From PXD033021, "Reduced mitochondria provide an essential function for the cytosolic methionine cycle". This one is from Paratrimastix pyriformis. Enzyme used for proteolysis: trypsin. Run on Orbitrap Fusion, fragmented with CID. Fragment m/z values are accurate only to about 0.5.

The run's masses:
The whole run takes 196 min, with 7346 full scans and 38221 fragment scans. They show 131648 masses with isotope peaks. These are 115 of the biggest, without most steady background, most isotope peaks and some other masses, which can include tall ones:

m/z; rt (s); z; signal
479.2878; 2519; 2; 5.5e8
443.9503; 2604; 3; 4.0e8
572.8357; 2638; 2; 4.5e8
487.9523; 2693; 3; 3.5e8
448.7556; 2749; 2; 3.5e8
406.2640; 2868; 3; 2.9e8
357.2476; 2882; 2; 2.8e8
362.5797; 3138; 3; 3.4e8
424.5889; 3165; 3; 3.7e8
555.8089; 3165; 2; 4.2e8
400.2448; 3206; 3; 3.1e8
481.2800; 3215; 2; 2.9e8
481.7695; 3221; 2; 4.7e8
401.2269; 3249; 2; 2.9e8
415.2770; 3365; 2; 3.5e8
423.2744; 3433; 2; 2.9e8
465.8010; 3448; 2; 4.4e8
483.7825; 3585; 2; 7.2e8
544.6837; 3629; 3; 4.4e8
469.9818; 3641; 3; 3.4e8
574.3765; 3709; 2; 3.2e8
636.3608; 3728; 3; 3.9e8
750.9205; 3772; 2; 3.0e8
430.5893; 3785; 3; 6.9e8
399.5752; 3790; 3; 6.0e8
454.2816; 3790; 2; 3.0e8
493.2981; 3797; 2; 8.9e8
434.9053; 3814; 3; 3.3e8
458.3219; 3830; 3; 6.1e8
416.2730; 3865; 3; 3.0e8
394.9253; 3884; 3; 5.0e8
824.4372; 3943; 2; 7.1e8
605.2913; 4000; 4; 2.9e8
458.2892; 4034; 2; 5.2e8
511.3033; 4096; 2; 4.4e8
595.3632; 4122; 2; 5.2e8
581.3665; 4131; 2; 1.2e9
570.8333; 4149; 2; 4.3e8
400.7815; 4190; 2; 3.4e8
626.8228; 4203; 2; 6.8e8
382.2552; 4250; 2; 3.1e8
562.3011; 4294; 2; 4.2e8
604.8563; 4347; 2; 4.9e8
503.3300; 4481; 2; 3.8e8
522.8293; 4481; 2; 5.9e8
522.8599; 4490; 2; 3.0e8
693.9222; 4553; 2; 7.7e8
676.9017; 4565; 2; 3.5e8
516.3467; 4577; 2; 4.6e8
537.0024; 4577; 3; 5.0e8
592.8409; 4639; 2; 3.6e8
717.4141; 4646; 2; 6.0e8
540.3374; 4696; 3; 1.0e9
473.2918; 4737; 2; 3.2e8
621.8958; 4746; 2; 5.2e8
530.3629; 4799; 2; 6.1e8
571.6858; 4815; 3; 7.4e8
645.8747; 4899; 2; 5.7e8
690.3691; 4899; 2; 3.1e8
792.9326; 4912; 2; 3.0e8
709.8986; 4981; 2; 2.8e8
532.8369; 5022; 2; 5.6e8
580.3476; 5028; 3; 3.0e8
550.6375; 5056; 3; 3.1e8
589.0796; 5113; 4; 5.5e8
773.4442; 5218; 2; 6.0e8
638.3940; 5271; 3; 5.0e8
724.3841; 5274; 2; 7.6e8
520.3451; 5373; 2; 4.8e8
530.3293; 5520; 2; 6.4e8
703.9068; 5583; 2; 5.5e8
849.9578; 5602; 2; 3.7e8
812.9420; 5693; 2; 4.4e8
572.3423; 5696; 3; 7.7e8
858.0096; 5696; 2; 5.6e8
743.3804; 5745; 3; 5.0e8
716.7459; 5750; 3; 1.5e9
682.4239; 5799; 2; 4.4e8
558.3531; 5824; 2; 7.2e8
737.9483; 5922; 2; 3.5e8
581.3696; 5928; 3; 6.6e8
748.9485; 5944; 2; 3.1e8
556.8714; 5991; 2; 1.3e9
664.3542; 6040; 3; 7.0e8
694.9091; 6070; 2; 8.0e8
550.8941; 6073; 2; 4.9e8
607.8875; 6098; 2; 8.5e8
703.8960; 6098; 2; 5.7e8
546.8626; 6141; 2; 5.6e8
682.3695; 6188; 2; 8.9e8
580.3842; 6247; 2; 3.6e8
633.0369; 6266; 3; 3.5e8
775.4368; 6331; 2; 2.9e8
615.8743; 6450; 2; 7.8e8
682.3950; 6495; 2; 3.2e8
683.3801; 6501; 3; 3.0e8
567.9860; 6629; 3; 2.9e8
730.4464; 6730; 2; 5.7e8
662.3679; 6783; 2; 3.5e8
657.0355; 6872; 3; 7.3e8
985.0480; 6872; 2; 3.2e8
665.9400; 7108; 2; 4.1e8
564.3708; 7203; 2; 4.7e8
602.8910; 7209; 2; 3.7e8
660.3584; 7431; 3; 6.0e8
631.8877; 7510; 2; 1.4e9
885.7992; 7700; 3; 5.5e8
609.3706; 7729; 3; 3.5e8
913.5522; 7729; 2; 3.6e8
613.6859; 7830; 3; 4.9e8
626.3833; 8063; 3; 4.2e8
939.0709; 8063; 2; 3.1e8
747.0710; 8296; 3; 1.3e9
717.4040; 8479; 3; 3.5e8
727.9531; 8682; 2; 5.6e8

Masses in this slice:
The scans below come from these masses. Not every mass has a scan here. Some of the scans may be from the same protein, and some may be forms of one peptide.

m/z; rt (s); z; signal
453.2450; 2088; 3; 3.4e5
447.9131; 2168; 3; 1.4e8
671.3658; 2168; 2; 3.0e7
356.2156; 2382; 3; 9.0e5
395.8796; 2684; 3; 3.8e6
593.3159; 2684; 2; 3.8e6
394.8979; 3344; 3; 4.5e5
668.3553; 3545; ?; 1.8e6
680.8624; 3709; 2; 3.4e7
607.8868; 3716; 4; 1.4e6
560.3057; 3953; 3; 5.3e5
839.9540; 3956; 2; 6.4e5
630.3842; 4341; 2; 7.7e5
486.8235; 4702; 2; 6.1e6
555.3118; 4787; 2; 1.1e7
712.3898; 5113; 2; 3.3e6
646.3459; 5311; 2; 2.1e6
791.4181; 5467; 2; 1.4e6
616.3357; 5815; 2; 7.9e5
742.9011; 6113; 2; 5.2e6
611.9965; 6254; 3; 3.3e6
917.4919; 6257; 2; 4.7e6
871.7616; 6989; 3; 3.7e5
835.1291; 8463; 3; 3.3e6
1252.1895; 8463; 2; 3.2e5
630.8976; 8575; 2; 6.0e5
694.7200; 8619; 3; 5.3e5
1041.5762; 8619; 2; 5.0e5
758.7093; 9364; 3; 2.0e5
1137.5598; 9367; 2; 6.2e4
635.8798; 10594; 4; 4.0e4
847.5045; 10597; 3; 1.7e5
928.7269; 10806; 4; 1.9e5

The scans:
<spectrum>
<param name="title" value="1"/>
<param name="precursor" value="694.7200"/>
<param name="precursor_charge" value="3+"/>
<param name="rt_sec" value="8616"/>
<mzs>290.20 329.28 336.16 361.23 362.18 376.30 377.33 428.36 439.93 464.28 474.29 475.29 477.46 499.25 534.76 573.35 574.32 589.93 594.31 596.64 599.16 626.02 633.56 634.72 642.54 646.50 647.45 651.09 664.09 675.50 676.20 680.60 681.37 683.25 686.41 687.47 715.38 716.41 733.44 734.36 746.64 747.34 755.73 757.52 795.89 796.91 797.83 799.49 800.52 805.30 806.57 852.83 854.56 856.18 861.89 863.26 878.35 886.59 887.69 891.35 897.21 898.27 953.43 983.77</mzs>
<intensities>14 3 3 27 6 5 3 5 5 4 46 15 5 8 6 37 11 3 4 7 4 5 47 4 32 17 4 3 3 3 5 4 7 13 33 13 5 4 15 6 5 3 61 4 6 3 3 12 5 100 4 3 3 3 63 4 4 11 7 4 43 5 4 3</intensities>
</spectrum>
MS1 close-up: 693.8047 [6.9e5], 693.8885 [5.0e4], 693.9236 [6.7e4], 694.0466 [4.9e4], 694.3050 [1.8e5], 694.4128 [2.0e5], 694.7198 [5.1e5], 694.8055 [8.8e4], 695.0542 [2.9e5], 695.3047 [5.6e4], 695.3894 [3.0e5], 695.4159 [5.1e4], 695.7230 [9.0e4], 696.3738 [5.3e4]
Ranking:
1) (tmt)-VVAFSYGDQSLLVIADR - 0.99
From: Serine-threonine kinase receptor-associated protein (PAPYR_8523, A0ABQ8UG32)
Interpreted peaks: 805.30 = b13++, 861.89 = b14++, 755.73 = b12++, 633.56 = b10-H2O++, 474.29 = y4+, 897.21 = b15++, 573.35 = y5+, 686.41 = y6+, 642.54 = b10++, 361.23 = y3+, 646.50 = b4+, 475.29 = y4+ iso1, 733.44 = b5+, 290.20 = y2+, 687.47 = y6+ iso1, 799.49 = y7+, 886.59 = y8+, 574.32 = y5+ iso1, 887.69 = y8+ iso1, 362.18 = y3+ iso1, 534.76 = b8++, 734.36 = b5+ iso1, 800.52 = y7+ iso1, 428.36 = b2+, 647.45 = b4+ iso1, 329.28 = b1+, 675.50 = y12++

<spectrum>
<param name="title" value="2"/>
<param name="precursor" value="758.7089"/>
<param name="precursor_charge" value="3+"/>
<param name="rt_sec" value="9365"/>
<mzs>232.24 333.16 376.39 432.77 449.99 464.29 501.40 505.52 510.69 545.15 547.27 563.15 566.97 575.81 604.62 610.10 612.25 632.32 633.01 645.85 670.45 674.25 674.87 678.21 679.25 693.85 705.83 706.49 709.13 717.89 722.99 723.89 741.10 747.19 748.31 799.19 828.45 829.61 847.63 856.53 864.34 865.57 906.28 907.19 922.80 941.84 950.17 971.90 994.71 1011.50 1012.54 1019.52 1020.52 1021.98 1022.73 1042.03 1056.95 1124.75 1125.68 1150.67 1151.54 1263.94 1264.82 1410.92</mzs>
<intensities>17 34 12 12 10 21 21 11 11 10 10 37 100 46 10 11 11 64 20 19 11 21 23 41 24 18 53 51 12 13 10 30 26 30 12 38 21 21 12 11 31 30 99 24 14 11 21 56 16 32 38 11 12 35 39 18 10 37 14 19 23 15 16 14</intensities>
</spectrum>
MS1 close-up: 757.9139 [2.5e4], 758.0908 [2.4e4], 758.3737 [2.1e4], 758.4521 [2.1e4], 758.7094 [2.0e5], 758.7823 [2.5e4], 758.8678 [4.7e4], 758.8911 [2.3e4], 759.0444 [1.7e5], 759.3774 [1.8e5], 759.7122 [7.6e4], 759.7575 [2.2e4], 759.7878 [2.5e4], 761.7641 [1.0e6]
Ranking:
1) (tmt)-MVSGSGDSSIIFWDVMTGR - 0.99
From: Serine-threonine kinase receptor-associated protein (PAPYR_8523, A0ABQ8UG32)
Interpreted peaks: 566.97 = b10-H2O++, 906.28 = b15++, 632.32 = b11++, 971.90 = b16++, 705.83 = b12++, 706.49 = y12++, 575.81 = b10++, 678.21 = y6+, 799.19 = b13++, 1124.75 = y9+, 563.15 = y5+, 1021.98 = b17++, 333.16 = y3+, 1011.50 = y8+, 864.34 = y7+, 464.29 = y4+, 1150.67 = b10+, 232.24 = y2+, 1125.68 = y9+ iso1, 856.53 = b14++, 1019.52 = b9-H2O+, 545.15 = y5-H2O+, 547.27 = b3+

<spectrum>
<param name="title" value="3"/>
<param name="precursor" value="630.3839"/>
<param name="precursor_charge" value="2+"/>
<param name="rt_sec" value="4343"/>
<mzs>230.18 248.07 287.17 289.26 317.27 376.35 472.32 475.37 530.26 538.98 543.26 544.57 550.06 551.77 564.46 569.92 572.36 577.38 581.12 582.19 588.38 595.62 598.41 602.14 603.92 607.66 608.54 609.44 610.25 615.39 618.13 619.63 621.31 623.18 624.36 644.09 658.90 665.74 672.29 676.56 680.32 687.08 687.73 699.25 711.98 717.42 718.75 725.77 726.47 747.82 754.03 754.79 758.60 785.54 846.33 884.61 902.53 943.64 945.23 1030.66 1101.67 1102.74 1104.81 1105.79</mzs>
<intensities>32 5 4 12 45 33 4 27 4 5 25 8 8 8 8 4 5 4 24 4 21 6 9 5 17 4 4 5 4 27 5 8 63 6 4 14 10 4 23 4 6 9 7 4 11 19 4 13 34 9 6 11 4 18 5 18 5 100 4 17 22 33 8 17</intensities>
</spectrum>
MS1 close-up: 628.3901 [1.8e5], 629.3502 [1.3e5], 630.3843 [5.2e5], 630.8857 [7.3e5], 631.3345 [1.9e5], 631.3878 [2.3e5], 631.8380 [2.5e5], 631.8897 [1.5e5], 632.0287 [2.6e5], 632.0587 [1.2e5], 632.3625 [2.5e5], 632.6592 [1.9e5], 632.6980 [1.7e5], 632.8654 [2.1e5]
Ranking:
1) (tmt)-SPEEIVK(tmt) - 0.99
From: Protein OS9-like domain-containing protein (PAPYR_7043, A0ABQ8UHT5)
Interpreted peaks: 943.64 = y6+, 621.31 = precursor-H2O++, 317.27 = b1+, 376.35 = y1+, 475.37 = y2+, 543.26 = b3+, 672.29 = b4+, 588.38 = y3+, 717.42 = y4+, 884.61 = b6+, 785.54 = b5+, 289.26 = a1+, 472.32 = y6++

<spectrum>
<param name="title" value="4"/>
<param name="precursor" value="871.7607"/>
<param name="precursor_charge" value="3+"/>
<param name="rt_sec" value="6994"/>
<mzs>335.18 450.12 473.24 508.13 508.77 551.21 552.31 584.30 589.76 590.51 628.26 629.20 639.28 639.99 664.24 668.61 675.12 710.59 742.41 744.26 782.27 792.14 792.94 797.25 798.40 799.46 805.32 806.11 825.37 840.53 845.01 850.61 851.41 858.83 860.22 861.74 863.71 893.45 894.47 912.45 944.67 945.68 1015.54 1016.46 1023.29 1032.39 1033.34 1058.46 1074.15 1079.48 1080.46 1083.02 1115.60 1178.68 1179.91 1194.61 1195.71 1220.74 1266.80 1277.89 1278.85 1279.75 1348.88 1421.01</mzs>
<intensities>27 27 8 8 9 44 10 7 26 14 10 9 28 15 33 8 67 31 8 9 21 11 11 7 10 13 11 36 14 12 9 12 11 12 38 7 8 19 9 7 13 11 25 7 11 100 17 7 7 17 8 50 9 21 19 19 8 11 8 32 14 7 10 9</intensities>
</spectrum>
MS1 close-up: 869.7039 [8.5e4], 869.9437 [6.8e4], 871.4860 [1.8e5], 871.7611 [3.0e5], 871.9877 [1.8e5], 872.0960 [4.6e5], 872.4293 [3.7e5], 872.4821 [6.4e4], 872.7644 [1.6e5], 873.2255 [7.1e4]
Ranking:
1) (tmt)-LLQSASDAYVAADGETQLTDC(cam)R - 0.99
From: Serine/threonine-protein kinase EDR1 (PAPYR_1625, A0ABQ8UV07)
Interpreted peaks: 1032.39 = b18++, 675.12 = b11++, 1083.02 = b19++, 551.21 = y4+, 664.24 = y5+, 1277.89 = b10+, 710.59 = b12++, 450.12 = y3+, 335.18 = y2+, 1015.54 = b8+ or y19++, 1178.68 = b9+, 893.45 = y7+, 1194.61 = y10+, 1079.48 = y9+, 1278.85 = b10+ iso1, 944.67 = b7+, 1348.88 = b11+, 552.31 = y4+ iso1, 894.47 = y7+ iso1, 742.41 = b5+, 1080.46 = y9+ iso1, 1195.71 = y10+ iso1, 584.30 = b3+

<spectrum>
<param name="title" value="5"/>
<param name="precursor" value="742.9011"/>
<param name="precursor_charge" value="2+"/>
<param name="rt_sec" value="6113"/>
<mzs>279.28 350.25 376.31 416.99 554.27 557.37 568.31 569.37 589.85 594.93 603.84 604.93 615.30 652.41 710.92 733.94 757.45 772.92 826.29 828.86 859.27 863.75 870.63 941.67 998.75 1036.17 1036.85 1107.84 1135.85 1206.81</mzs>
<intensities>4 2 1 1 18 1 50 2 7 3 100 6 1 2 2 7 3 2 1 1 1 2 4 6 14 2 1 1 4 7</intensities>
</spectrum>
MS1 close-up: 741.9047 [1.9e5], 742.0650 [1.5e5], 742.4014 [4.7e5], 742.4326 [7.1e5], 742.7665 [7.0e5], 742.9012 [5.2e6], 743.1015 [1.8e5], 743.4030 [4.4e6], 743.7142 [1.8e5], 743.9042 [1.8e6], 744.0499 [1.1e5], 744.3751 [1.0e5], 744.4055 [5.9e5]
Ranking:
1) (tmt)-EVVAEIAGHAPY - 0.99
From: 60S ribosomal protein L36 (PAPYR_3021, A0ABQ8UQQ6)
Interpreted peaks: 603.84 = b10++, 568.31 = b9++, 998.75 = b8+, 733.94 = precursor-H2O++, 1206.81 = b10+, 941.67 = b7+, 870.63 = b6+, 1135.85 = b9+, 279.28 = y2+, 757.45 = b5+, 594.93 = b10-H2O++, 350.25 = y3+

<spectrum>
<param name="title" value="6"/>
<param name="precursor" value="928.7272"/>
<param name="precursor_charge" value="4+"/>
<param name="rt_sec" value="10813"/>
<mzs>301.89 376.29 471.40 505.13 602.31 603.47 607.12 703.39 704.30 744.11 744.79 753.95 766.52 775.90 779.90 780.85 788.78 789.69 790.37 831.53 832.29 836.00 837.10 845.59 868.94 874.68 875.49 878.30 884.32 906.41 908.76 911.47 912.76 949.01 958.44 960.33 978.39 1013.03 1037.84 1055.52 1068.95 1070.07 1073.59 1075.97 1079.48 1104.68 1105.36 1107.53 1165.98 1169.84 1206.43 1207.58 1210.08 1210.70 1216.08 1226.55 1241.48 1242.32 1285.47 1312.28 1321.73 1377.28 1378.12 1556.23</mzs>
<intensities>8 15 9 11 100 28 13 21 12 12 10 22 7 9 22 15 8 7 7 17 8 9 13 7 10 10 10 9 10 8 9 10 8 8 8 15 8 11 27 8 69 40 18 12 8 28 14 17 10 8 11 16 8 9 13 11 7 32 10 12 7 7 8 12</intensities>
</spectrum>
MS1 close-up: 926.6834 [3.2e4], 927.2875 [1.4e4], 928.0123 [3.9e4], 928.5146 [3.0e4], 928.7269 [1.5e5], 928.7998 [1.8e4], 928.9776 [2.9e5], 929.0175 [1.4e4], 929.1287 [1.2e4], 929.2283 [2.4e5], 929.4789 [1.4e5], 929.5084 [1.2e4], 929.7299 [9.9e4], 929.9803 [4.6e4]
Ranking:
1) (ac)-MEDLAQFTIDDSK(tmt)EQLAGFASAIQQTPEK(tmt) - 0.99
From: Nucleolar complex-associated protein 3 (PAPYR_877, A0ABQ8UT17)
Interpreted peaks: 602.31 = b5+ or y3+, 1068.95 = b16++, 1037.84 = y24+++, 703.39 = y4+, 1073.59 = b9-H2O+, 831.53 = y5+, 960.33 = b8-H2O+, 376.29 = y1+, 704.30 = y4+ iso1, 1556.23 = b26++ or y24++, 1206.43 = b19++ or b10+, 1285.47 = b21++, 874.68 = y20+++ or b13-H2O++, 301.89 = y3++ or b5++, 978.39 = b8+, 1241.48 = b20++, 1321.73 = b11+, 845.59 = y14++, 1377.28 = b23++

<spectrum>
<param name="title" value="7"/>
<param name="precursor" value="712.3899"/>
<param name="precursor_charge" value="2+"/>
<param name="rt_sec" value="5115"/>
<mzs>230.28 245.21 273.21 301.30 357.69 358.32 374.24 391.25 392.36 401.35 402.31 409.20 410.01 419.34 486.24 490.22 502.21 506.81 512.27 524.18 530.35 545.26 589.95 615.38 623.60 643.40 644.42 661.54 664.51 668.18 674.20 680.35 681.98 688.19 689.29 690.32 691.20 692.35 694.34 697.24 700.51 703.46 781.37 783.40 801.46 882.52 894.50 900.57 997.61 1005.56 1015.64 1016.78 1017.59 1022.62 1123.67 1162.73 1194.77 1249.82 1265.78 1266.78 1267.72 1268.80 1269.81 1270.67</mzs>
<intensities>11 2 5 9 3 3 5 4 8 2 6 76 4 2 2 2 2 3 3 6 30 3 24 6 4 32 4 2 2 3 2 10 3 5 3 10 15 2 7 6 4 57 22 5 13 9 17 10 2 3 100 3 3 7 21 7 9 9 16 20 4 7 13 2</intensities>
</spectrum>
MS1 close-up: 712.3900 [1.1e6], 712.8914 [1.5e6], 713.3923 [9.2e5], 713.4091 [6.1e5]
Ranking:
1) (tmt)-ATQIASVDFSR - 0.99
From: Serine/threonine-protein kinase EDR1 (PAPYR_1625, A0ABQ8UV07)
Interpreted peaks: 1015.64 = b8+, 409.20 = y3+, 703.46 = precursor-H2O++, 643.40 = b4+, 530.35 = b3+, 781.37 = y7+, 1123.67 = y10+, 894.50 = y8+, 801.46 = b6+, 900.57 = b7+, 1249.82 = b10+, 301.30 = b1+, 882.52 = b7-H2O+, 1022.62 = y9+, 1162.73 = b9+, 615.38 = a4+, 402.31 = b2+, 524.18 = y4+, 783.40 = b6-H2O+, 273.21 = a1+, 374.24 = a2+, 410.01 = y3+ iso1, 644.42 = b4+ iso1, 1016.78 = b8+ iso1, 1005.56 = y9-NH3+, 245.21 = y2-NH3+, 997.61 = b8-H2O+

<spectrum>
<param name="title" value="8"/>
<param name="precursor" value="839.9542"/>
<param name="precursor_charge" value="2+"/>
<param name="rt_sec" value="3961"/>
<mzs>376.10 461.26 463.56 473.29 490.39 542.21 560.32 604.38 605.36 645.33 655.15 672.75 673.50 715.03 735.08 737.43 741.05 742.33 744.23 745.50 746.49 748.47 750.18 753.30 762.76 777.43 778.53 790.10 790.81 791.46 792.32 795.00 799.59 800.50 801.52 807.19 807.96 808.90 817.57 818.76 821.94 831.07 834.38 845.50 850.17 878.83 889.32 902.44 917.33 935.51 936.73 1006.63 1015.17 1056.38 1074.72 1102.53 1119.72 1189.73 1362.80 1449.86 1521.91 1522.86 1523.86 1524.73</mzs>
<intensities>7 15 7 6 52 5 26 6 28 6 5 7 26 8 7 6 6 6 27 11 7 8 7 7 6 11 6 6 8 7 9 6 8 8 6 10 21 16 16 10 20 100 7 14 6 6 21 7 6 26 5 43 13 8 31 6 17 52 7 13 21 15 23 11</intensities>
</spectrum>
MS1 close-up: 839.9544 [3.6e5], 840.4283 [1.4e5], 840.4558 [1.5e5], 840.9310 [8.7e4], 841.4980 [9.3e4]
Ranking:
1) (tmt)-SGSVLATGGDDNK(tmt) - 0.99
From: WD40 repeat (PAPYR_7500, A0ABQ8UCV6)
Interpreted peaks: 831.07 = precursor-H2O++, 490.39 = y2+, 1189.73 = b11+, 1006.63 = y8+, 1074.72 = b10+, 605.36 = y3+, 673.50 = b5+, 560.32 = b4+, 935.51 = y7+, 1119.72 = y9+, 817.57 = a7+, 461.26 = b3+, 845.50 = b7+, 777.43 = y5+, 834.38 = y6+, 1362.80 = y12+, 902.44 = b8+, 473.29 = y2-NH3+, 778.53 = y5+ iso1, 1102.53 = y9-NH3+

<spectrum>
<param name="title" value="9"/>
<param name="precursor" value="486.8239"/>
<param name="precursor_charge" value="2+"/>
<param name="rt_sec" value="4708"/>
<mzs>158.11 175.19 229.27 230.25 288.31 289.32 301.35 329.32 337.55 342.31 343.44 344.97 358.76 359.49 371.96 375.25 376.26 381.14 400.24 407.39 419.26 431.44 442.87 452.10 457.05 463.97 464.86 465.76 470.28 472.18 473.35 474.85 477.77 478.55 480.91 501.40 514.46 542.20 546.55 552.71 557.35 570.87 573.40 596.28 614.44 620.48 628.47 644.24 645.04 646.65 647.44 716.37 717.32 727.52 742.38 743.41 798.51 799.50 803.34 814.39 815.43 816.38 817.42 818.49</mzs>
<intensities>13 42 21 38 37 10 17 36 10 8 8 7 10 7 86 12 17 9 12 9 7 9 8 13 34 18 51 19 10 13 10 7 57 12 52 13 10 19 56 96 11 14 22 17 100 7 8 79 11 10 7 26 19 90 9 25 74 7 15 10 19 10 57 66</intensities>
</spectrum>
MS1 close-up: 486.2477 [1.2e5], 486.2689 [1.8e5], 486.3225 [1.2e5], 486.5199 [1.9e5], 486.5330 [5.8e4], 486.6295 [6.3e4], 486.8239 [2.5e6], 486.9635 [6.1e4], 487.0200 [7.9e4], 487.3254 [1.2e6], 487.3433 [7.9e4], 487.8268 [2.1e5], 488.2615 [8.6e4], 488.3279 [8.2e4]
Ranking:
1) (tmt)-VATLIAR - 0.99
From: Nucleolar complex-associated protein 3 (PAPYR_877, A0ABQ8UT17)
Interpreted peaks: 614.44 = b4+, 727.52 = b5+, 798.51 = b6+, 477.77 = precursor-H2O++, 175.19 = y1+, 329.32 = b1+, 573.40 = y5+, 301.35 = a1+, 501.40 = b3+, 158.11 = y1-NH3+, 400.24 = b2+, 342.31 = y3-NH3+, 799.50 = b6+ iso1

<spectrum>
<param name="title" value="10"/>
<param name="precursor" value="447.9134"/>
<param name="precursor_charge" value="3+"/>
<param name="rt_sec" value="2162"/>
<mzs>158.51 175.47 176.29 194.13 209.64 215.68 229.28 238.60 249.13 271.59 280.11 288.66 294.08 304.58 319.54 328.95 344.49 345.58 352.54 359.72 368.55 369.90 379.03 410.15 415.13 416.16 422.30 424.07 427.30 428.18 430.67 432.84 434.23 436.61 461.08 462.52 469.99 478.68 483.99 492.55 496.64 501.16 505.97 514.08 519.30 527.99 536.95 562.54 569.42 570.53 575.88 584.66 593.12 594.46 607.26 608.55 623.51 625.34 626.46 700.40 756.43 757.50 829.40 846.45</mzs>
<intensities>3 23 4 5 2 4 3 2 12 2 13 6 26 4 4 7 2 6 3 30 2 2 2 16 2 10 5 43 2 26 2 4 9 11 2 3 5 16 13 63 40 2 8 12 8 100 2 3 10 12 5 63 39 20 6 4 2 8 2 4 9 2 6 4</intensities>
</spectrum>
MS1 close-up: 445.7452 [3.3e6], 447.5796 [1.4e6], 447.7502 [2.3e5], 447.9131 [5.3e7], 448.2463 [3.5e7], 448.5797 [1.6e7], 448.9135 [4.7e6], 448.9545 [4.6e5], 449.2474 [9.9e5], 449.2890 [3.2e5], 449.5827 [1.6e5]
Ranking:
1) (tmt)-RAEMEHALR - 0.99
From: 60S ribosomal protein L36 (PAPYR_3021, A0ABQ8UQQ6)
Interpreted peaks: 527.99 = b7++, 492.55 = b6++, 584.66 = b8++, 424.07 = b5++, 496.64 = y4+, 294.08 = b3++, 175.47 = y1+, 249.13 = y4++, 756.43 = y6+, 379.03 = y6++, 757.50 = y6+ iso1

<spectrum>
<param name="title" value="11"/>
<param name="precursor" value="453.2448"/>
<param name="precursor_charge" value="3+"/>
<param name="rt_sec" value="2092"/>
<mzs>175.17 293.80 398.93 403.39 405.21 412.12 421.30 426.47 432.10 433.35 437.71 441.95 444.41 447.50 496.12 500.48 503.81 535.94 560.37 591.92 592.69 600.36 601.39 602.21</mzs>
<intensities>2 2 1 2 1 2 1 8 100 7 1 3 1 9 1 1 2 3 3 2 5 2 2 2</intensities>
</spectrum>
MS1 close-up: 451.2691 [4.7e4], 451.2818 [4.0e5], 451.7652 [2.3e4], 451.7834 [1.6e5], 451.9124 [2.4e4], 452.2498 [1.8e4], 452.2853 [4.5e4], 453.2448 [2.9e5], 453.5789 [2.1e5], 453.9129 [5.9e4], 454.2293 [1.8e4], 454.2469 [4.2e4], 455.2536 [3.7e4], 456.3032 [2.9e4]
Relative to scan 10, the neutral mass is about 15.99 Da heavier. Recurring here: scan 10's b3++ and y1+. Moved by the same mass, divided by the ion's charge: that scan's b5++ to 432.10, b7++ to 535.94, b8++ to 592.69.
Ranking:
1) (tmt)-RAEM(ox)EHALR - 0.95
From: 60S ribosomal protein L36 (PAPYR_3021, A0ABQ8UQQ6)
Interpreted peaks: 432.10 = b5++, 447.50 = precursor-H2O+++, 592.69 = b8++, 535.94 = b7++, 293.80 = b3++, 175.17 = y1+

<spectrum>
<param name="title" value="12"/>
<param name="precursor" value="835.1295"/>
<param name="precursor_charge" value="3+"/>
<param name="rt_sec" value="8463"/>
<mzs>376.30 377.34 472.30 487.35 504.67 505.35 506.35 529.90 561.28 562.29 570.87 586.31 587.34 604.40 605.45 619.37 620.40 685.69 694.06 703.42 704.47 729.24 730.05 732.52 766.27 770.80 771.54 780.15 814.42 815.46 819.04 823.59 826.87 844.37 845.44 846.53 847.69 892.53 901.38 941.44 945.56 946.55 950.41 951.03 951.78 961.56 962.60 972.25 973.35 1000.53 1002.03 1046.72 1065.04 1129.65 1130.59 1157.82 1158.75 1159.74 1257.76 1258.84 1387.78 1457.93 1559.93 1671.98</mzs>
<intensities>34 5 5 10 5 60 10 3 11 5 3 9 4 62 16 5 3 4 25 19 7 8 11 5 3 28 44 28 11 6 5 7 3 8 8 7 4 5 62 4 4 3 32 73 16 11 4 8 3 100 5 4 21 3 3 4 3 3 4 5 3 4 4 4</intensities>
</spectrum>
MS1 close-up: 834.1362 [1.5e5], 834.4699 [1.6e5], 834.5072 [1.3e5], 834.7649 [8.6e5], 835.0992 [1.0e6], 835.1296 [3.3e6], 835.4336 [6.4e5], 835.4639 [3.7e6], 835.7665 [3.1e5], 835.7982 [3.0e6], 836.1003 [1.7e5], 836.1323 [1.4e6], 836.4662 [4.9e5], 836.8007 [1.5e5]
Ranking:
1) (tmt)-ELFLNDPAQEATLEVVEK(tmt) - 0.99
From: Nucleolar complex-associated protein 3 (PAPYR_877, A0ABQ8UT17)
Interpreted peaks: 901.38 = b14++, 604.40 = y3+, 505.35 = y2+, 376.30 = y1+, 950.41 = b15++, 780.15 = b12++, 770.80 = b12-H2O++, 694.06 = b10++, 1065.04 = b17++, 703.42 = y4+, 605.45 = y3+ iso1, 961.56 = b6+, 814.42 = y5-H2O+, 487.35 = y2-H2O+, 506.35 = y2+ iso1, 586.31 = y3-H2O+, 846.53 = b5+, 472.30 = b2+, 619.37 = b3+, 377.34 = y1+ iso1, 732.52 = b4+, 1257.76 = b9+, 1671.98 = b13+, 945.56 = y6+, 847.69 = b5+ iso1, 1046.72 = y7+, 962.60 = b6+ iso1, 1129.65 = b8+

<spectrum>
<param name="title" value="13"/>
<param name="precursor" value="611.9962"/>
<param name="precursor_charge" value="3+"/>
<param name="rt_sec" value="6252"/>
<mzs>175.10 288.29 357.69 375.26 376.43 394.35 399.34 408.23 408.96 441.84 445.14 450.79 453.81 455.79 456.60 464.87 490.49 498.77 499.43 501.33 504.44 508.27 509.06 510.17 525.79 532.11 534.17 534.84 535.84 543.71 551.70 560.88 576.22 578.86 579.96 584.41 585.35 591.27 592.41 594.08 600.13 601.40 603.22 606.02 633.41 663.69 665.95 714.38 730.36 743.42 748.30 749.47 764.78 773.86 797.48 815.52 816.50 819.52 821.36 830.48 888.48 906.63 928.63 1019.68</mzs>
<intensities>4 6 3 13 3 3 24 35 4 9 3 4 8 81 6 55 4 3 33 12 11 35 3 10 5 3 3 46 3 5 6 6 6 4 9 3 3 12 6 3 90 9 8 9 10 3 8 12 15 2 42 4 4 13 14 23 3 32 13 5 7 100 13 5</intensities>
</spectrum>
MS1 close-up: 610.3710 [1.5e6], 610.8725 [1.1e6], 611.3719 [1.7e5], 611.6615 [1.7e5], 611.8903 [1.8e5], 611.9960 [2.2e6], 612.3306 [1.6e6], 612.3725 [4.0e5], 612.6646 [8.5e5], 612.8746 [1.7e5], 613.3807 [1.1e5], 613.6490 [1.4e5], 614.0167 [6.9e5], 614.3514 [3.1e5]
Ranking:
1) (tmt)-GTLVNTLSADEESLR - 0.99
From: Uncharacterized protein (PAPYR_364, A0ABQ8V0F4)
Interpreted peaks: 906.63 = y8+, 455.79 = b7-H2O++, 464.87 = b7++, 534.84 = b9-H2O++, 748.30 = y6+, 408.23 = b6++, 508.27 = b8++, 499.43 = b8-H2O++, 819.52 = y7+, 815.52 = b6+, 730.36 = b12++ or y6-H2O+, 797.48 = b6-H2O+, 773.86 = b13++, 821.36 = b14-H2O++, 375.26 = y3+, 928.63 = b7+, 714.38 = b5+, 501.33 = b3+, 504.44 = y4+, 633.41 = y5+, 510.17 = y9++, 601.40 = b10++, 606.02 = precursor-H2O+++, 453.81 = y8++, 665.95 = b11++, 288.29 = y2+, 560.88 = y10++, 830.48 = b14++, 1019.68 = y9+, 749.47 = y6+ iso1, 175.10 = y1+, 816.50 = b6+ iso1, 376.43 = y3+ iso1

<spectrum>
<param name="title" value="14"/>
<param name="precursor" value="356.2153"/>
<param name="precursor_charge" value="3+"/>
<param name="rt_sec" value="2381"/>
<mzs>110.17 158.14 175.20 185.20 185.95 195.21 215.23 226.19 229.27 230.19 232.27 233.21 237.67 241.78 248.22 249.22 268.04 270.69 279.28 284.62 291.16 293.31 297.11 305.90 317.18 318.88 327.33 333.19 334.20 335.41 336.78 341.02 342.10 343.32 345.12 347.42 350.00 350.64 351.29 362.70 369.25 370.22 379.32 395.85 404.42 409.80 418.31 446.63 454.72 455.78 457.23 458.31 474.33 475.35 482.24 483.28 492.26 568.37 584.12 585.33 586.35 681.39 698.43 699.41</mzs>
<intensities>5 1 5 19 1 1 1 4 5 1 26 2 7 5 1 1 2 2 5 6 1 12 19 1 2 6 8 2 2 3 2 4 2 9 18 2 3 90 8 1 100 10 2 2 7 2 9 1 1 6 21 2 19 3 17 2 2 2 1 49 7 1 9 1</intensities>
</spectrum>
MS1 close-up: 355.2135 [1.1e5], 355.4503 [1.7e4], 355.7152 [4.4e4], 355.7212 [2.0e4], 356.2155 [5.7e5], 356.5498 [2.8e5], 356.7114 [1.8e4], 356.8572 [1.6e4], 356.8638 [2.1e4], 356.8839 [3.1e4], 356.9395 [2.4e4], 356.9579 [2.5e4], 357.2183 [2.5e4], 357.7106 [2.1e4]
Ranking:
1) (tmt)-LNQLHGR - 0.99
From: Serine/threonine-protein kinase EDR1 (PAPYR_1625, A0ABQ8UV07)
Interpreted peaks: 369.25 = y3+, 350.64 = precursor-H2O+++, 585.33 = b3+, 232.27 = y2+, 457.23 = b2+, 185.20 = y3++, 482.24 = y4+, 293.31 = b3++, 370.22 = y3+ iso1, 698.43 = b4+, 343.32 = b1+, 418.31 = b5++, 351.29 = y3-H2O+, 586.35 = b3+ iso1, 175.20 = y1+, 110.17 = imm. H, 241.78 = y4++, 458.31 = b2+ iso1, 568.37 = b3-NH3+, 483.28 = y4+ iso1, 699.41 = b4+ iso1

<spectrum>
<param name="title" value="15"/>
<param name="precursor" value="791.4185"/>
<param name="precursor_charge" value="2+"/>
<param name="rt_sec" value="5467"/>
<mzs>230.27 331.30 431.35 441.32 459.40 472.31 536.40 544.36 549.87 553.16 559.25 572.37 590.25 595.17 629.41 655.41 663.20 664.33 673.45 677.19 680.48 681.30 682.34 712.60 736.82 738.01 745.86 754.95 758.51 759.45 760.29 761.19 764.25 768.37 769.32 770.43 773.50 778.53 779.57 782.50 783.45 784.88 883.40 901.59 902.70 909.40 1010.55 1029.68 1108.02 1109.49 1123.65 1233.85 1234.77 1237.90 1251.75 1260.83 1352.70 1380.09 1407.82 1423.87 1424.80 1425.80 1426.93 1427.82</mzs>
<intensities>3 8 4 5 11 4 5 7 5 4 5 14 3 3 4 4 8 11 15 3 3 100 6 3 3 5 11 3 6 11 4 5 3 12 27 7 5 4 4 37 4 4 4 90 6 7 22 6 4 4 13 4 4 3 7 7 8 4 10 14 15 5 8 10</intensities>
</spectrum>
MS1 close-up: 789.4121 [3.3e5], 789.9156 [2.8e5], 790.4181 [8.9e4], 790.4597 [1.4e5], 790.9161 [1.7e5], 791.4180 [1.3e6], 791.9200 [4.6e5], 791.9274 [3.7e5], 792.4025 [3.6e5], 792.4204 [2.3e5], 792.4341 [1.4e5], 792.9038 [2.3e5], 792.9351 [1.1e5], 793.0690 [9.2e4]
Ranking:
1) (tmt)-TQLTIDQC(cam)AFR - 0.99
From: Serine/threonine-protein kinase EDR1 (PAPYR_1625, A0ABQ8UV07)
Interpreted peaks: 681.30 = y5+, 901.59 = b6+, 782.50 = precursor-H2O++, 1010.55 = y8+, 673.45 = b4+, 572.37 = b3+, 1123.65 = y9+, 459.40 = b2+, 664.33 = y5-NH3+, 1407.82 = b10+, 331.30 = b1+, 1251.75 = y10+, 1260.83 = b9+, 544.36 = a3+, 682.34 = y5+ iso1, 902.70 = b6+ iso1, 1029.68 = b7+, 441.32 = b2-H2O+, 536.40 = y4-NH3+, 655.41 = b4-H2O+, 431.35 = a2+

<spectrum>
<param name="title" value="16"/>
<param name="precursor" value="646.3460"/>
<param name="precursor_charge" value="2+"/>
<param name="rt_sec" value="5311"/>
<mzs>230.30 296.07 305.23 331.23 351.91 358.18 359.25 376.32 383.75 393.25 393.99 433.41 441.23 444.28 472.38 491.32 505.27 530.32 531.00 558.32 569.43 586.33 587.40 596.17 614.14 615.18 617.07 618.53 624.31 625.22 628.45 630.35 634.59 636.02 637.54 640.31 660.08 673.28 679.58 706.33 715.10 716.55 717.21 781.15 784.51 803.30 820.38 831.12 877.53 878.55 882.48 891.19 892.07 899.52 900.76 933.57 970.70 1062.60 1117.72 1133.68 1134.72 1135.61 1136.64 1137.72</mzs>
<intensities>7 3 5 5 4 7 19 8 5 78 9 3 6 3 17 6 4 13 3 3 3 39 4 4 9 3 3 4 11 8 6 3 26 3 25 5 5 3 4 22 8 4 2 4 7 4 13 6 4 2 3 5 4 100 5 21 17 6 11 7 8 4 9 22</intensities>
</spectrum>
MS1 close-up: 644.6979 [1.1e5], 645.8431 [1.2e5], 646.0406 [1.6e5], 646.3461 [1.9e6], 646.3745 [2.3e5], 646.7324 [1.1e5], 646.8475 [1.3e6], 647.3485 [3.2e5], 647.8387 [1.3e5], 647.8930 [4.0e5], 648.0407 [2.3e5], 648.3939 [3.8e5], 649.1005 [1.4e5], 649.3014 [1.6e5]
Ranking:
1) (tmt)-ELNPTDAFR - 0.99
From: Wbp11/ELF5/Saf1 N-terminal domain-containing protein (PAPYR_7718, A0ABQ8UFK1)
Interpreted peaks: 899.52 = b6+, 393.25 = y3+, 586.33 = b3+, 637.54 = precursor-H2O++, 706.33 = y6+, 933.57 = y8+, 359.25 = b1+, 472.38 = b2+, 970.70 = b7+, 820.38 = y7+, 1117.72 = b8+, 376.32 = y3-NH3+, 784.51 = b5+, 491.32 = y4-NH3+, 331.23 = a1+, 587.40 = b3+ iso1, 882.48 = b6-NH3+, 444.28 = a2+, 558.32 = a3+, 569.43 = b3-NH3+

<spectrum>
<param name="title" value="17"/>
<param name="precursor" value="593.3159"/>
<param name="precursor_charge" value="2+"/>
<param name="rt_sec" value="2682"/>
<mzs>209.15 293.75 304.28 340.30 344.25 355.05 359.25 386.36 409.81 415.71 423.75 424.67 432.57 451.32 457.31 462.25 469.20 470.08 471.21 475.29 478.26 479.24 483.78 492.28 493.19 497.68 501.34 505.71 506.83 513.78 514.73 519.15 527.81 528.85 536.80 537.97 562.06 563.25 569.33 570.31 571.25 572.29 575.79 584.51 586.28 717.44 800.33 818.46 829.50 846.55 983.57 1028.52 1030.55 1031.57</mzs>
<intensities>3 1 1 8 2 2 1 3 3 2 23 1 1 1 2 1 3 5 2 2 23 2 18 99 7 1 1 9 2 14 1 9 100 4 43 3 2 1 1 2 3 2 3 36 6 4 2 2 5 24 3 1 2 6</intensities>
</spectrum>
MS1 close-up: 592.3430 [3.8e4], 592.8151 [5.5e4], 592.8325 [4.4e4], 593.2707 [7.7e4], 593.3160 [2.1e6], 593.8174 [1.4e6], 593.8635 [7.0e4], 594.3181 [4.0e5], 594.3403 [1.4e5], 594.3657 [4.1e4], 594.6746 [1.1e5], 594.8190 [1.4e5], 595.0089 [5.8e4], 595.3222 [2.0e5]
Compared with scan 10, this peptide measures about 156.10 Da lighter. The peaks in common include that scan's b5++, b6++ and b7++. Shifted by that mass: that scan's y4+ to 340.30 (y3+ here).
Ranking:
1) (tmt)-RAEMEHAL - 0.99
From: 60S ribosomal protein L36 (PAPYR_3021, A0ABQ8UQQ6)
Interpreted peaks: 527.81 = b7++, 492.28 = b6++, 584.51 = precursor-H2O++, 846.55 = b5+, 423.75 = b5++, 340.30 = y3+, 586.28 = b3+, 829.50 = b5-NH3+, 717.44 = b4+, 983.57 = b6+, 469.20 = y4+, 386.36 = b1+, 800.33 = y7+, 457.31 = b2+

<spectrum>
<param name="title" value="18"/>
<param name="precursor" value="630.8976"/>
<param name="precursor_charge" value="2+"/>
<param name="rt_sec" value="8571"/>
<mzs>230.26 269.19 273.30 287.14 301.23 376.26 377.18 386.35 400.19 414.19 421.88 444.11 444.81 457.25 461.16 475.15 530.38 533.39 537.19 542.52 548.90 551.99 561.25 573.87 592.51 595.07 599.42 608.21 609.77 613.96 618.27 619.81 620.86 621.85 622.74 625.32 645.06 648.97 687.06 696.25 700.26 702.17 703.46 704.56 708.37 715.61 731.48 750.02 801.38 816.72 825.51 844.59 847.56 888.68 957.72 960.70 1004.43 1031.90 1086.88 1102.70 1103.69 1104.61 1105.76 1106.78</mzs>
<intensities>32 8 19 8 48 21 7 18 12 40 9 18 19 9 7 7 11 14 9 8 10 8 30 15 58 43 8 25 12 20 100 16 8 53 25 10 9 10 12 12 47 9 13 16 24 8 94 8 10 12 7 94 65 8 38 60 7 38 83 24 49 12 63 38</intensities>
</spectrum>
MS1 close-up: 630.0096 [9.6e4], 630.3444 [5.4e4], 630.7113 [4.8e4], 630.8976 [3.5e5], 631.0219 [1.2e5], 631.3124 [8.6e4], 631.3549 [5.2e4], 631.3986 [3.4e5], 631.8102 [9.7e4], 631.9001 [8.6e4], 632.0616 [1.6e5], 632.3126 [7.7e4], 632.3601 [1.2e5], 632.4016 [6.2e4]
Ranking:
1) (tmt)-ALFGLLLER - 0.99
From: Uncharacterized protein (PAPYR_2312, A0ABQ8UQ33)
Interpreted peaks: 618.27 = b4+, 844.59 = b6+, 731.48 = b5+, 1086.88 = b8+, 847.56 = y7+, 960.70 = y8+, 621.85 = precursor-H2O++, 301.23 = b1+, 700.26 = y6+, 414.19 = b2+, 957.72 = b7+, 561.25 = b3+, 273.30 = a1+, 386.35 = a2+, 533.39 = a3+, 400.19 = y3-NH3+, 530.38 = y4+, 287.14 = y2-NH3+

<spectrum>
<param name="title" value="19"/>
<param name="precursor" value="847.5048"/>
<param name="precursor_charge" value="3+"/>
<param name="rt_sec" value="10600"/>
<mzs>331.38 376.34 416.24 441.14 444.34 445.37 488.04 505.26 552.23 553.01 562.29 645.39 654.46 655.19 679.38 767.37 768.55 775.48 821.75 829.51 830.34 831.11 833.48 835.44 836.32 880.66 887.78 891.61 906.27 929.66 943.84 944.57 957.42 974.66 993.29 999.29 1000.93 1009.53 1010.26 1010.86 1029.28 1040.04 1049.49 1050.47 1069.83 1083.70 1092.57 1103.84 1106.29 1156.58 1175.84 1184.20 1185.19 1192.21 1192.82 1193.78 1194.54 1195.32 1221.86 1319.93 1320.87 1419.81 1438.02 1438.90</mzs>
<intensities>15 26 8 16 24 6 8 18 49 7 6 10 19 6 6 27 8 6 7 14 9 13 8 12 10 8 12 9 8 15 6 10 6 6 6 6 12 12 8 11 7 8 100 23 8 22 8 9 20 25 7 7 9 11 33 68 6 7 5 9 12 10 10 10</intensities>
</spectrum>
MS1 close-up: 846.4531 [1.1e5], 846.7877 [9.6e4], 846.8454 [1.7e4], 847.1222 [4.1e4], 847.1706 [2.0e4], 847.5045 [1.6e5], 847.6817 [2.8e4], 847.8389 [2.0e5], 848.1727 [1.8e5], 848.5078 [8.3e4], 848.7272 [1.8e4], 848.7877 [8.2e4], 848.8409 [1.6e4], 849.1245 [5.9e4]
Ranking:
1) (tmt)-TLPLLLELVTDEAEELRK(tmt) - 0.99
From: Cleavage polyadenylation specificity factor (PAPYR_6886, A0ABQ8UEC4)
Interpreted peaks: 1049.49 = y16++, 552.23 = y7++, 767.37 = b5+, 376.34 = y1+, 444.34 = b2+, 654.46 = b4+, 331.38 = b1+, 831.11 = y12++, 887.78 = y13++, 1009.53 = b7+, 1000.93 = y15++, 645.39 = y3+, 1438.90 = b11+ iso1, 1419.81 = b11-H2O+, 1438.02 = b11+, 1103.84 = y7+, 488.04 = y6++, 416.24 = a2+, 768.55 = b5+ iso1, 880.66 = b6+, 445.37 = b2+ iso1, 974.66 = y6+, 1221.86 = b9+

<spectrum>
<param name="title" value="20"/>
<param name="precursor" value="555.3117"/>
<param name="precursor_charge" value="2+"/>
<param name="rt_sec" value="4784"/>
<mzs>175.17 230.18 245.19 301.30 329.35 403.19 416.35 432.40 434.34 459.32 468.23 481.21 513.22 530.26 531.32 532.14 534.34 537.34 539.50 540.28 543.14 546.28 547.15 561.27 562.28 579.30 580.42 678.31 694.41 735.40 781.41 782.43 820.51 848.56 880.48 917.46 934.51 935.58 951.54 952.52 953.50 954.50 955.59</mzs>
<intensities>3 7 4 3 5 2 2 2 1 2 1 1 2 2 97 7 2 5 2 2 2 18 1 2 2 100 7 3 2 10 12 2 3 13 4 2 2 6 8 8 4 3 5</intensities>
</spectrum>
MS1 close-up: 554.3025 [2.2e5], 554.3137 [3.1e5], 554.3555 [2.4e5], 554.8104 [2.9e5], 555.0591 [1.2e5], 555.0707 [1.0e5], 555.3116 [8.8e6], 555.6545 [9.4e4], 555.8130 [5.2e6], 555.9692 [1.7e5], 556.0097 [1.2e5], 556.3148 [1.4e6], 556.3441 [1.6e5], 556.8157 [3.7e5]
Ranking:
1) (tmt)-VSDFGISR - 0.99
From: Serine/threonine-protein kinase EDR1 (PAPYR_1625, A0ABQ8UV07)
Interpreted peaks: 579.30 = y5+, 531.32 = b3+, 546.28 = precursor-H2O++, 848.56 = b6+, 781.41 = y7+, 735.40 = b5+, 580.42 = y5+ iso1, 532.14 = b3+ iso1, 935.58 = b7+, 329.35 = b1+, 245.19 = y2-NH3+, 175.17 = y1+, 301.30 = a1+, 820.51 = a6+, 678.31 = b4+, 416.35 = b2+, 782.43 = y7+ iso1

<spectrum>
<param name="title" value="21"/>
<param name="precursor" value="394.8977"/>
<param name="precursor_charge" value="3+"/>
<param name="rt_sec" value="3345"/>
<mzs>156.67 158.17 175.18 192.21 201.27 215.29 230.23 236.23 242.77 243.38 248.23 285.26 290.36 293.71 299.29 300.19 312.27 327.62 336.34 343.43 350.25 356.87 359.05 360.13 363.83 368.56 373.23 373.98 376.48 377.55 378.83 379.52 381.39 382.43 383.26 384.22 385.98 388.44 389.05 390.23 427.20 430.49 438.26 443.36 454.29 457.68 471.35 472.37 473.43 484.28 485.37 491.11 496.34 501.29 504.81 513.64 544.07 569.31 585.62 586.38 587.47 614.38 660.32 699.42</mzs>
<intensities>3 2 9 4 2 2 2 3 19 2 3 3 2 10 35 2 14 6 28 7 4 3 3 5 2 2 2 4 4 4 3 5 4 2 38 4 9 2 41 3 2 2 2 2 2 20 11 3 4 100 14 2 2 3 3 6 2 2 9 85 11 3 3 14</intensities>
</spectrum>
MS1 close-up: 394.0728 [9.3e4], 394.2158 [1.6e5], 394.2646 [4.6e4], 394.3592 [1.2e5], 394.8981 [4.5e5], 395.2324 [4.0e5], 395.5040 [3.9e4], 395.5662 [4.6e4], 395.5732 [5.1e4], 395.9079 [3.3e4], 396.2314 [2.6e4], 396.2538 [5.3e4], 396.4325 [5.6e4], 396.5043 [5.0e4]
Ranking:
1) (tmt)-LQDITAHR - 0.99
From: WD40 repeat (PAPYR_7500, A0ABQ8UCV6)
Interpreted peaks: 484.28 = y4+, 586.38 = b3+, 389.05 = precursor-H2O+++, 383.26 = y3+, 299.29 = y5++, 242.77 = y4++, 699.42 = b4+, 485.37 = y4+ iso1, 312.27 = y2+, 471.35 = b2+, 587.47 = b3+ iso1, 293.71 = b3++, 175.18 = y1+, 343.43 = b1+, 384.22 = y3+ iso1, 350.25 = b4++, 504.81 = b7++, 356.87 = y6++, 472.37 = b2+ iso1

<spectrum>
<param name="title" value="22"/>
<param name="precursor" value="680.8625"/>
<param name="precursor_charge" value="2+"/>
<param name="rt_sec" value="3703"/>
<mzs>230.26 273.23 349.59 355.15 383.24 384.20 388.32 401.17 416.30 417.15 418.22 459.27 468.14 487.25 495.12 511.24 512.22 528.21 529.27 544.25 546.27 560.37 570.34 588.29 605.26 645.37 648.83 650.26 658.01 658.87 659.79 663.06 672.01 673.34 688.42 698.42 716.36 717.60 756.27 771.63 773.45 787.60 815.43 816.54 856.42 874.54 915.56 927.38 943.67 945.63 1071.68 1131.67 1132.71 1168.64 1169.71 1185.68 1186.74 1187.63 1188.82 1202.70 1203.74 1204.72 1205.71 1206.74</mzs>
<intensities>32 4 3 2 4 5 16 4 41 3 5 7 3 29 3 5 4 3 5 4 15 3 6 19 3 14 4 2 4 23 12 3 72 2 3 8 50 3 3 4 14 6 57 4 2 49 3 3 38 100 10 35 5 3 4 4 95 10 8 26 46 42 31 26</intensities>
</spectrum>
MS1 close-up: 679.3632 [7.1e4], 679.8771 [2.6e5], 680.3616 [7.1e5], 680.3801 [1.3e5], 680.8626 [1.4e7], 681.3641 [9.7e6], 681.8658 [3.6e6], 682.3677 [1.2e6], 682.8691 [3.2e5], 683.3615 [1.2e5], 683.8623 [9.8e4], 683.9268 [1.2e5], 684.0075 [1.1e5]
Ranking:
1) (tmt)-WATQVQQDR - 0.99
From: Glycoside hydrolase family 24 (PAPYR_7221, A0ABQ8UDF7)
Interpreted peaks: 945.63 = y8+, 1186.74 = b8+, 672.01 = precursor-H2O++, 815.43 = b5+, 716.36 = b4+, 874.54 = y7+, 416.30 = b1+, 943.67 = b6+, 487.25 = b2+, 588.29 = b3+, 388.32 = a1+, 546.27 = y4+, 773.45 = y6+, 645.37 = y5+, 1071.68 = b7+, 1187.63 = b8+ iso1, 698.42 = b4-H2O+, 459.27 = a2+, 787.60 = a5+, 570.34 = b3-H2O+, 418.22 = y3+, 529.27 = y4-NH3+, 401.17 = y3-NH3+, 816.54 = b5+ iso1, 273.23 = y2-NH3+, 1169.71 = b8-NH3+, 528.21 = y4-H2O+, 688.42 = a4+, 915.56 = a6+, 927.38 = y8-H2O+, 417.15 = b1+ iso1, 560.37 = a3+, 1168.64 = b8-H2O+, 856.42 = y7-H2O+

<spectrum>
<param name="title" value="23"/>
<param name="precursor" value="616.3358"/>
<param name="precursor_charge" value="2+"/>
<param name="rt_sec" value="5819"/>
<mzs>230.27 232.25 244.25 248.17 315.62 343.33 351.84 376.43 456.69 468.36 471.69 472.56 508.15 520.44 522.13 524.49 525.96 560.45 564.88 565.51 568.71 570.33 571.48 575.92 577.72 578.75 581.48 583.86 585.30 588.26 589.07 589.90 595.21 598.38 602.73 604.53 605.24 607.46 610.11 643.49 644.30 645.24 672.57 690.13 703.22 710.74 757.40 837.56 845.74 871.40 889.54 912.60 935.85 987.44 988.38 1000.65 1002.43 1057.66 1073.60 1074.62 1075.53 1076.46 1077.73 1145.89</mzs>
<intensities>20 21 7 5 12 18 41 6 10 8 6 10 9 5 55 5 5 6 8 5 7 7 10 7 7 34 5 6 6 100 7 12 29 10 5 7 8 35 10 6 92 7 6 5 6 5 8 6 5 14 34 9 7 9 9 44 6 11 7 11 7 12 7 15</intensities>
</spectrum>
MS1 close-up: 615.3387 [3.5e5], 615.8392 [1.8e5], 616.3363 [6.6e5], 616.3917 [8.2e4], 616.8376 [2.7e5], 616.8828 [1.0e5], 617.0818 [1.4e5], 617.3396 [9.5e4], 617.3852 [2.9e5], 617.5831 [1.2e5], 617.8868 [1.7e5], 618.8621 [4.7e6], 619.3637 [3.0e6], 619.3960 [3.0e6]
Ranking:
1) (tmt)-IWDLNEGR - 0.99
From: WD40 repeat (PAPYR_7500, A0ABQ8UCV6)
Interpreted peaks: 588.26 = y5+, 644.30 = b3+, 1000.65 = b6+, 607.46 = precursor-H2O++, 889.54 = y7+, 232.25 = y2+, 343.33 = b1+, 871.40 = y7-H2O+ or b5+, 1057.66 = b7+, 757.40 = b4+, 589.07 = y5+ iso1, 645.24 = b3+ iso1, 570.33 = y5-H2O+

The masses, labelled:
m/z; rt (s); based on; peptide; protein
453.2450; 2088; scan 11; (tmt)-RAEM(ox)EHALR; 60S ribosomal protein L36 (A0ABQ8UQQ6)
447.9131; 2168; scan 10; (tmt)-RAEMEHALR; 60S ribosomal protein L36 (A0ABQ8UQQ6)
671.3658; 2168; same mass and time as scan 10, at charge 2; (tmt)-RAEMEHALR; 60S ribosomal protein L36 (A0ABQ8UQQ6)
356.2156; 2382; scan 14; (tmt)-LNQLHGR; Serine/threonine-protein kinase EDR1 (A0ABQ8UV07)
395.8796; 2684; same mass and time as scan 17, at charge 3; (tmt)-RAEMEHAL; 60S ribosomal protein L36 (A0ABQ8UQQ6)
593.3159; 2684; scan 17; (tmt)-RAEMEHAL; 60S ribosomal protein L36 (A0ABQ8UQQ6)
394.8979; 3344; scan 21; (tmt)-LQDITAHR; WD40 repeat (A0ABQ8UCV6)
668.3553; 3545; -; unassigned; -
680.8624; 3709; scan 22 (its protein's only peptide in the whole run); (tmt)-WATQVQQDR; Glycoside hydrolase family 24 (A0ABQ8UDF7) (rests on one peptide)
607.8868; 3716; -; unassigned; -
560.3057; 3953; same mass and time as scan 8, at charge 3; (tmt)-SGSVLATGGDDNK(tmt); WD40 repeat (A0ABQ8UCV6)
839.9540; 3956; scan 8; (tmt)-SGSVLATGGDDNK(tmt); WD40 repeat (A0ABQ8UCV6)
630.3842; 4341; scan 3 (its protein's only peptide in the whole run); (tmt)-SPEEIVK(tmt); Protein OS9-like domain-containing protein (A0ABQ8UHT5) (rests on one peptide)
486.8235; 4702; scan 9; (tmt)-VATLIAR; Nucleolar complex-associated protein 3 (A0ABQ8UT17)
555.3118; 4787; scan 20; (tmt)-VSDFGISR; Serine/threonine-protein kinase EDR1 (A0ABQ8UV07)
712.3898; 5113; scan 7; (tmt)-ATQIASVDFSR; Serine/threonine-protein kinase EDR1 (A0ABQ8UV07)
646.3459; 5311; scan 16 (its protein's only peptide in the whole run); (tmt)-ELNPTDAFR; Wbp11/ELF5/Saf1 N-terminal domain-containing protein (A0ABQ8UFK1) (rests on one peptide)
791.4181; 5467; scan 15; (tmt)-TQLTIDQC(cam)AFR; Serine/threonine-protein kinase EDR1 (A0ABQ8UV07)
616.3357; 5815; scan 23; (tmt)-IWDLNEGR; WD40 repeat (A0ABQ8UCV6)
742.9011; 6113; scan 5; (tmt)-EVVAEIAGHAPY; 60S ribosomal protein L36 (A0ABQ8UQQ6)
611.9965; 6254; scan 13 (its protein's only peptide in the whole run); (tmt)-GTLVNTLSADEESLR; Uncharacterized protein (A0ABQ8V0F4) (rests on one peptide)
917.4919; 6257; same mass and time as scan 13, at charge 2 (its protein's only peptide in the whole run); (tmt)-GTLVNTLSADEESLR; Uncharacterized protein (A0ABQ8V0F4) (rests on one peptide)
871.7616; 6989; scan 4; (tmt)-LLQSASDAYVAADGETQLTDC(cam)R; Serine/threonine-protein kinase EDR1 (A0ABQ8UV07)
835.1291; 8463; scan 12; (tmt)-ELFLNDPAQEATLEVVEK(tmt); Nucleolar complex-associated protein 3 (A0ABQ8UT17)
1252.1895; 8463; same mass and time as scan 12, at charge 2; (tmt)-ELFLNDPAQEATLEVVEK(tmt); Nucleolar complex-associated protein 3 (A0ABQ8UT17)
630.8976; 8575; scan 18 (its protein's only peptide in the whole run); (tmt)-ALFGLLLER; Uncharacterized protein (A0ABQ8UQ33) (rests on one peptide)
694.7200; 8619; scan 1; (tmt)-VVAFSYGDQSLLVIADR; Serine-threonine kinase receptor-associated protein (A0ABQ8UG32)
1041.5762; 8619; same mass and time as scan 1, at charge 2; (tmt)-VVAFSYGDQSLLVIADR; Serine-threonine kinase receptor-associated protein (A0ABQ8UG32)
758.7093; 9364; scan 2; (tmt)-MVSGSGDSSIIFWDVMTGR; Serine-threonine kinase receptor-associated protein (A0ABQ8UG32)
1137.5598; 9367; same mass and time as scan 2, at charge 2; (tmt)-MVSGSGDSSIIFWDVMTGR; Serine-threonine kinase receptor-associated protein (A0ABQ8UG32)
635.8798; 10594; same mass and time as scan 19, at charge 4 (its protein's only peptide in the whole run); (tmt)-TLPLLLELVTDEAEELRK(tmt); Cleavage polyadenylation specificity factor (A0ABQ8UEC4) (rests on one peptide)
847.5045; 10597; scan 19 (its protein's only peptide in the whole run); (tmt)-TLPLLLELVTDEAEELRK(tmt); Cleavage polyadenylation specificity factor (A0ABQ8UEC4) (rests on one peptide)
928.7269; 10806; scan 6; (ac)-MEDLAQFTIDDSK(tmt)EQLAGFASAIQQTPEK(tmt); Nucleolar complex-associated protein 3 (A0ABQ8UT17)

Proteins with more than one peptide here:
- Scans 1 and 2: 2 peptides of Serine-threonine kinase receptor-associated protein (PAPYR_8523, A0ABQ8UG32). These scans cover residues 89-107 and 120-136 of its 360 residues.
- Scans 4, 7, 14, 15 and 20: 5 peptides of Serine/threonine-protein kinase EDR1 (PAPYR_1625, A0ABQ8UV07). These scans cover residues 373-394, 730-740, 1006-1012, 1243-1253 and 1420-1427 of its 1587 residues.
- Scans 5, 10, 11 and 17: 3 peptides of 60S ribosomal protein L36 (PAPYR_3021, A0ABQ8UQQ6). These scans cover residues 34-45 and 79-87 of its 100 residues.
- Scans 6, 9 and 12: 3 peptides of Nucleolar complex-associated protein 3 (PAPYR_877, A0ABQ8UT17). These scans cover residues 1-29 and 161-185 of its 791 residues.
- Scans 8, 21 and 23: 3 peptides of WD40 repeat (PAPYR_7500, A0ABQ8UCV6). These scans cover residues 17-24, 35-47 and 92-99 of its 737 residues.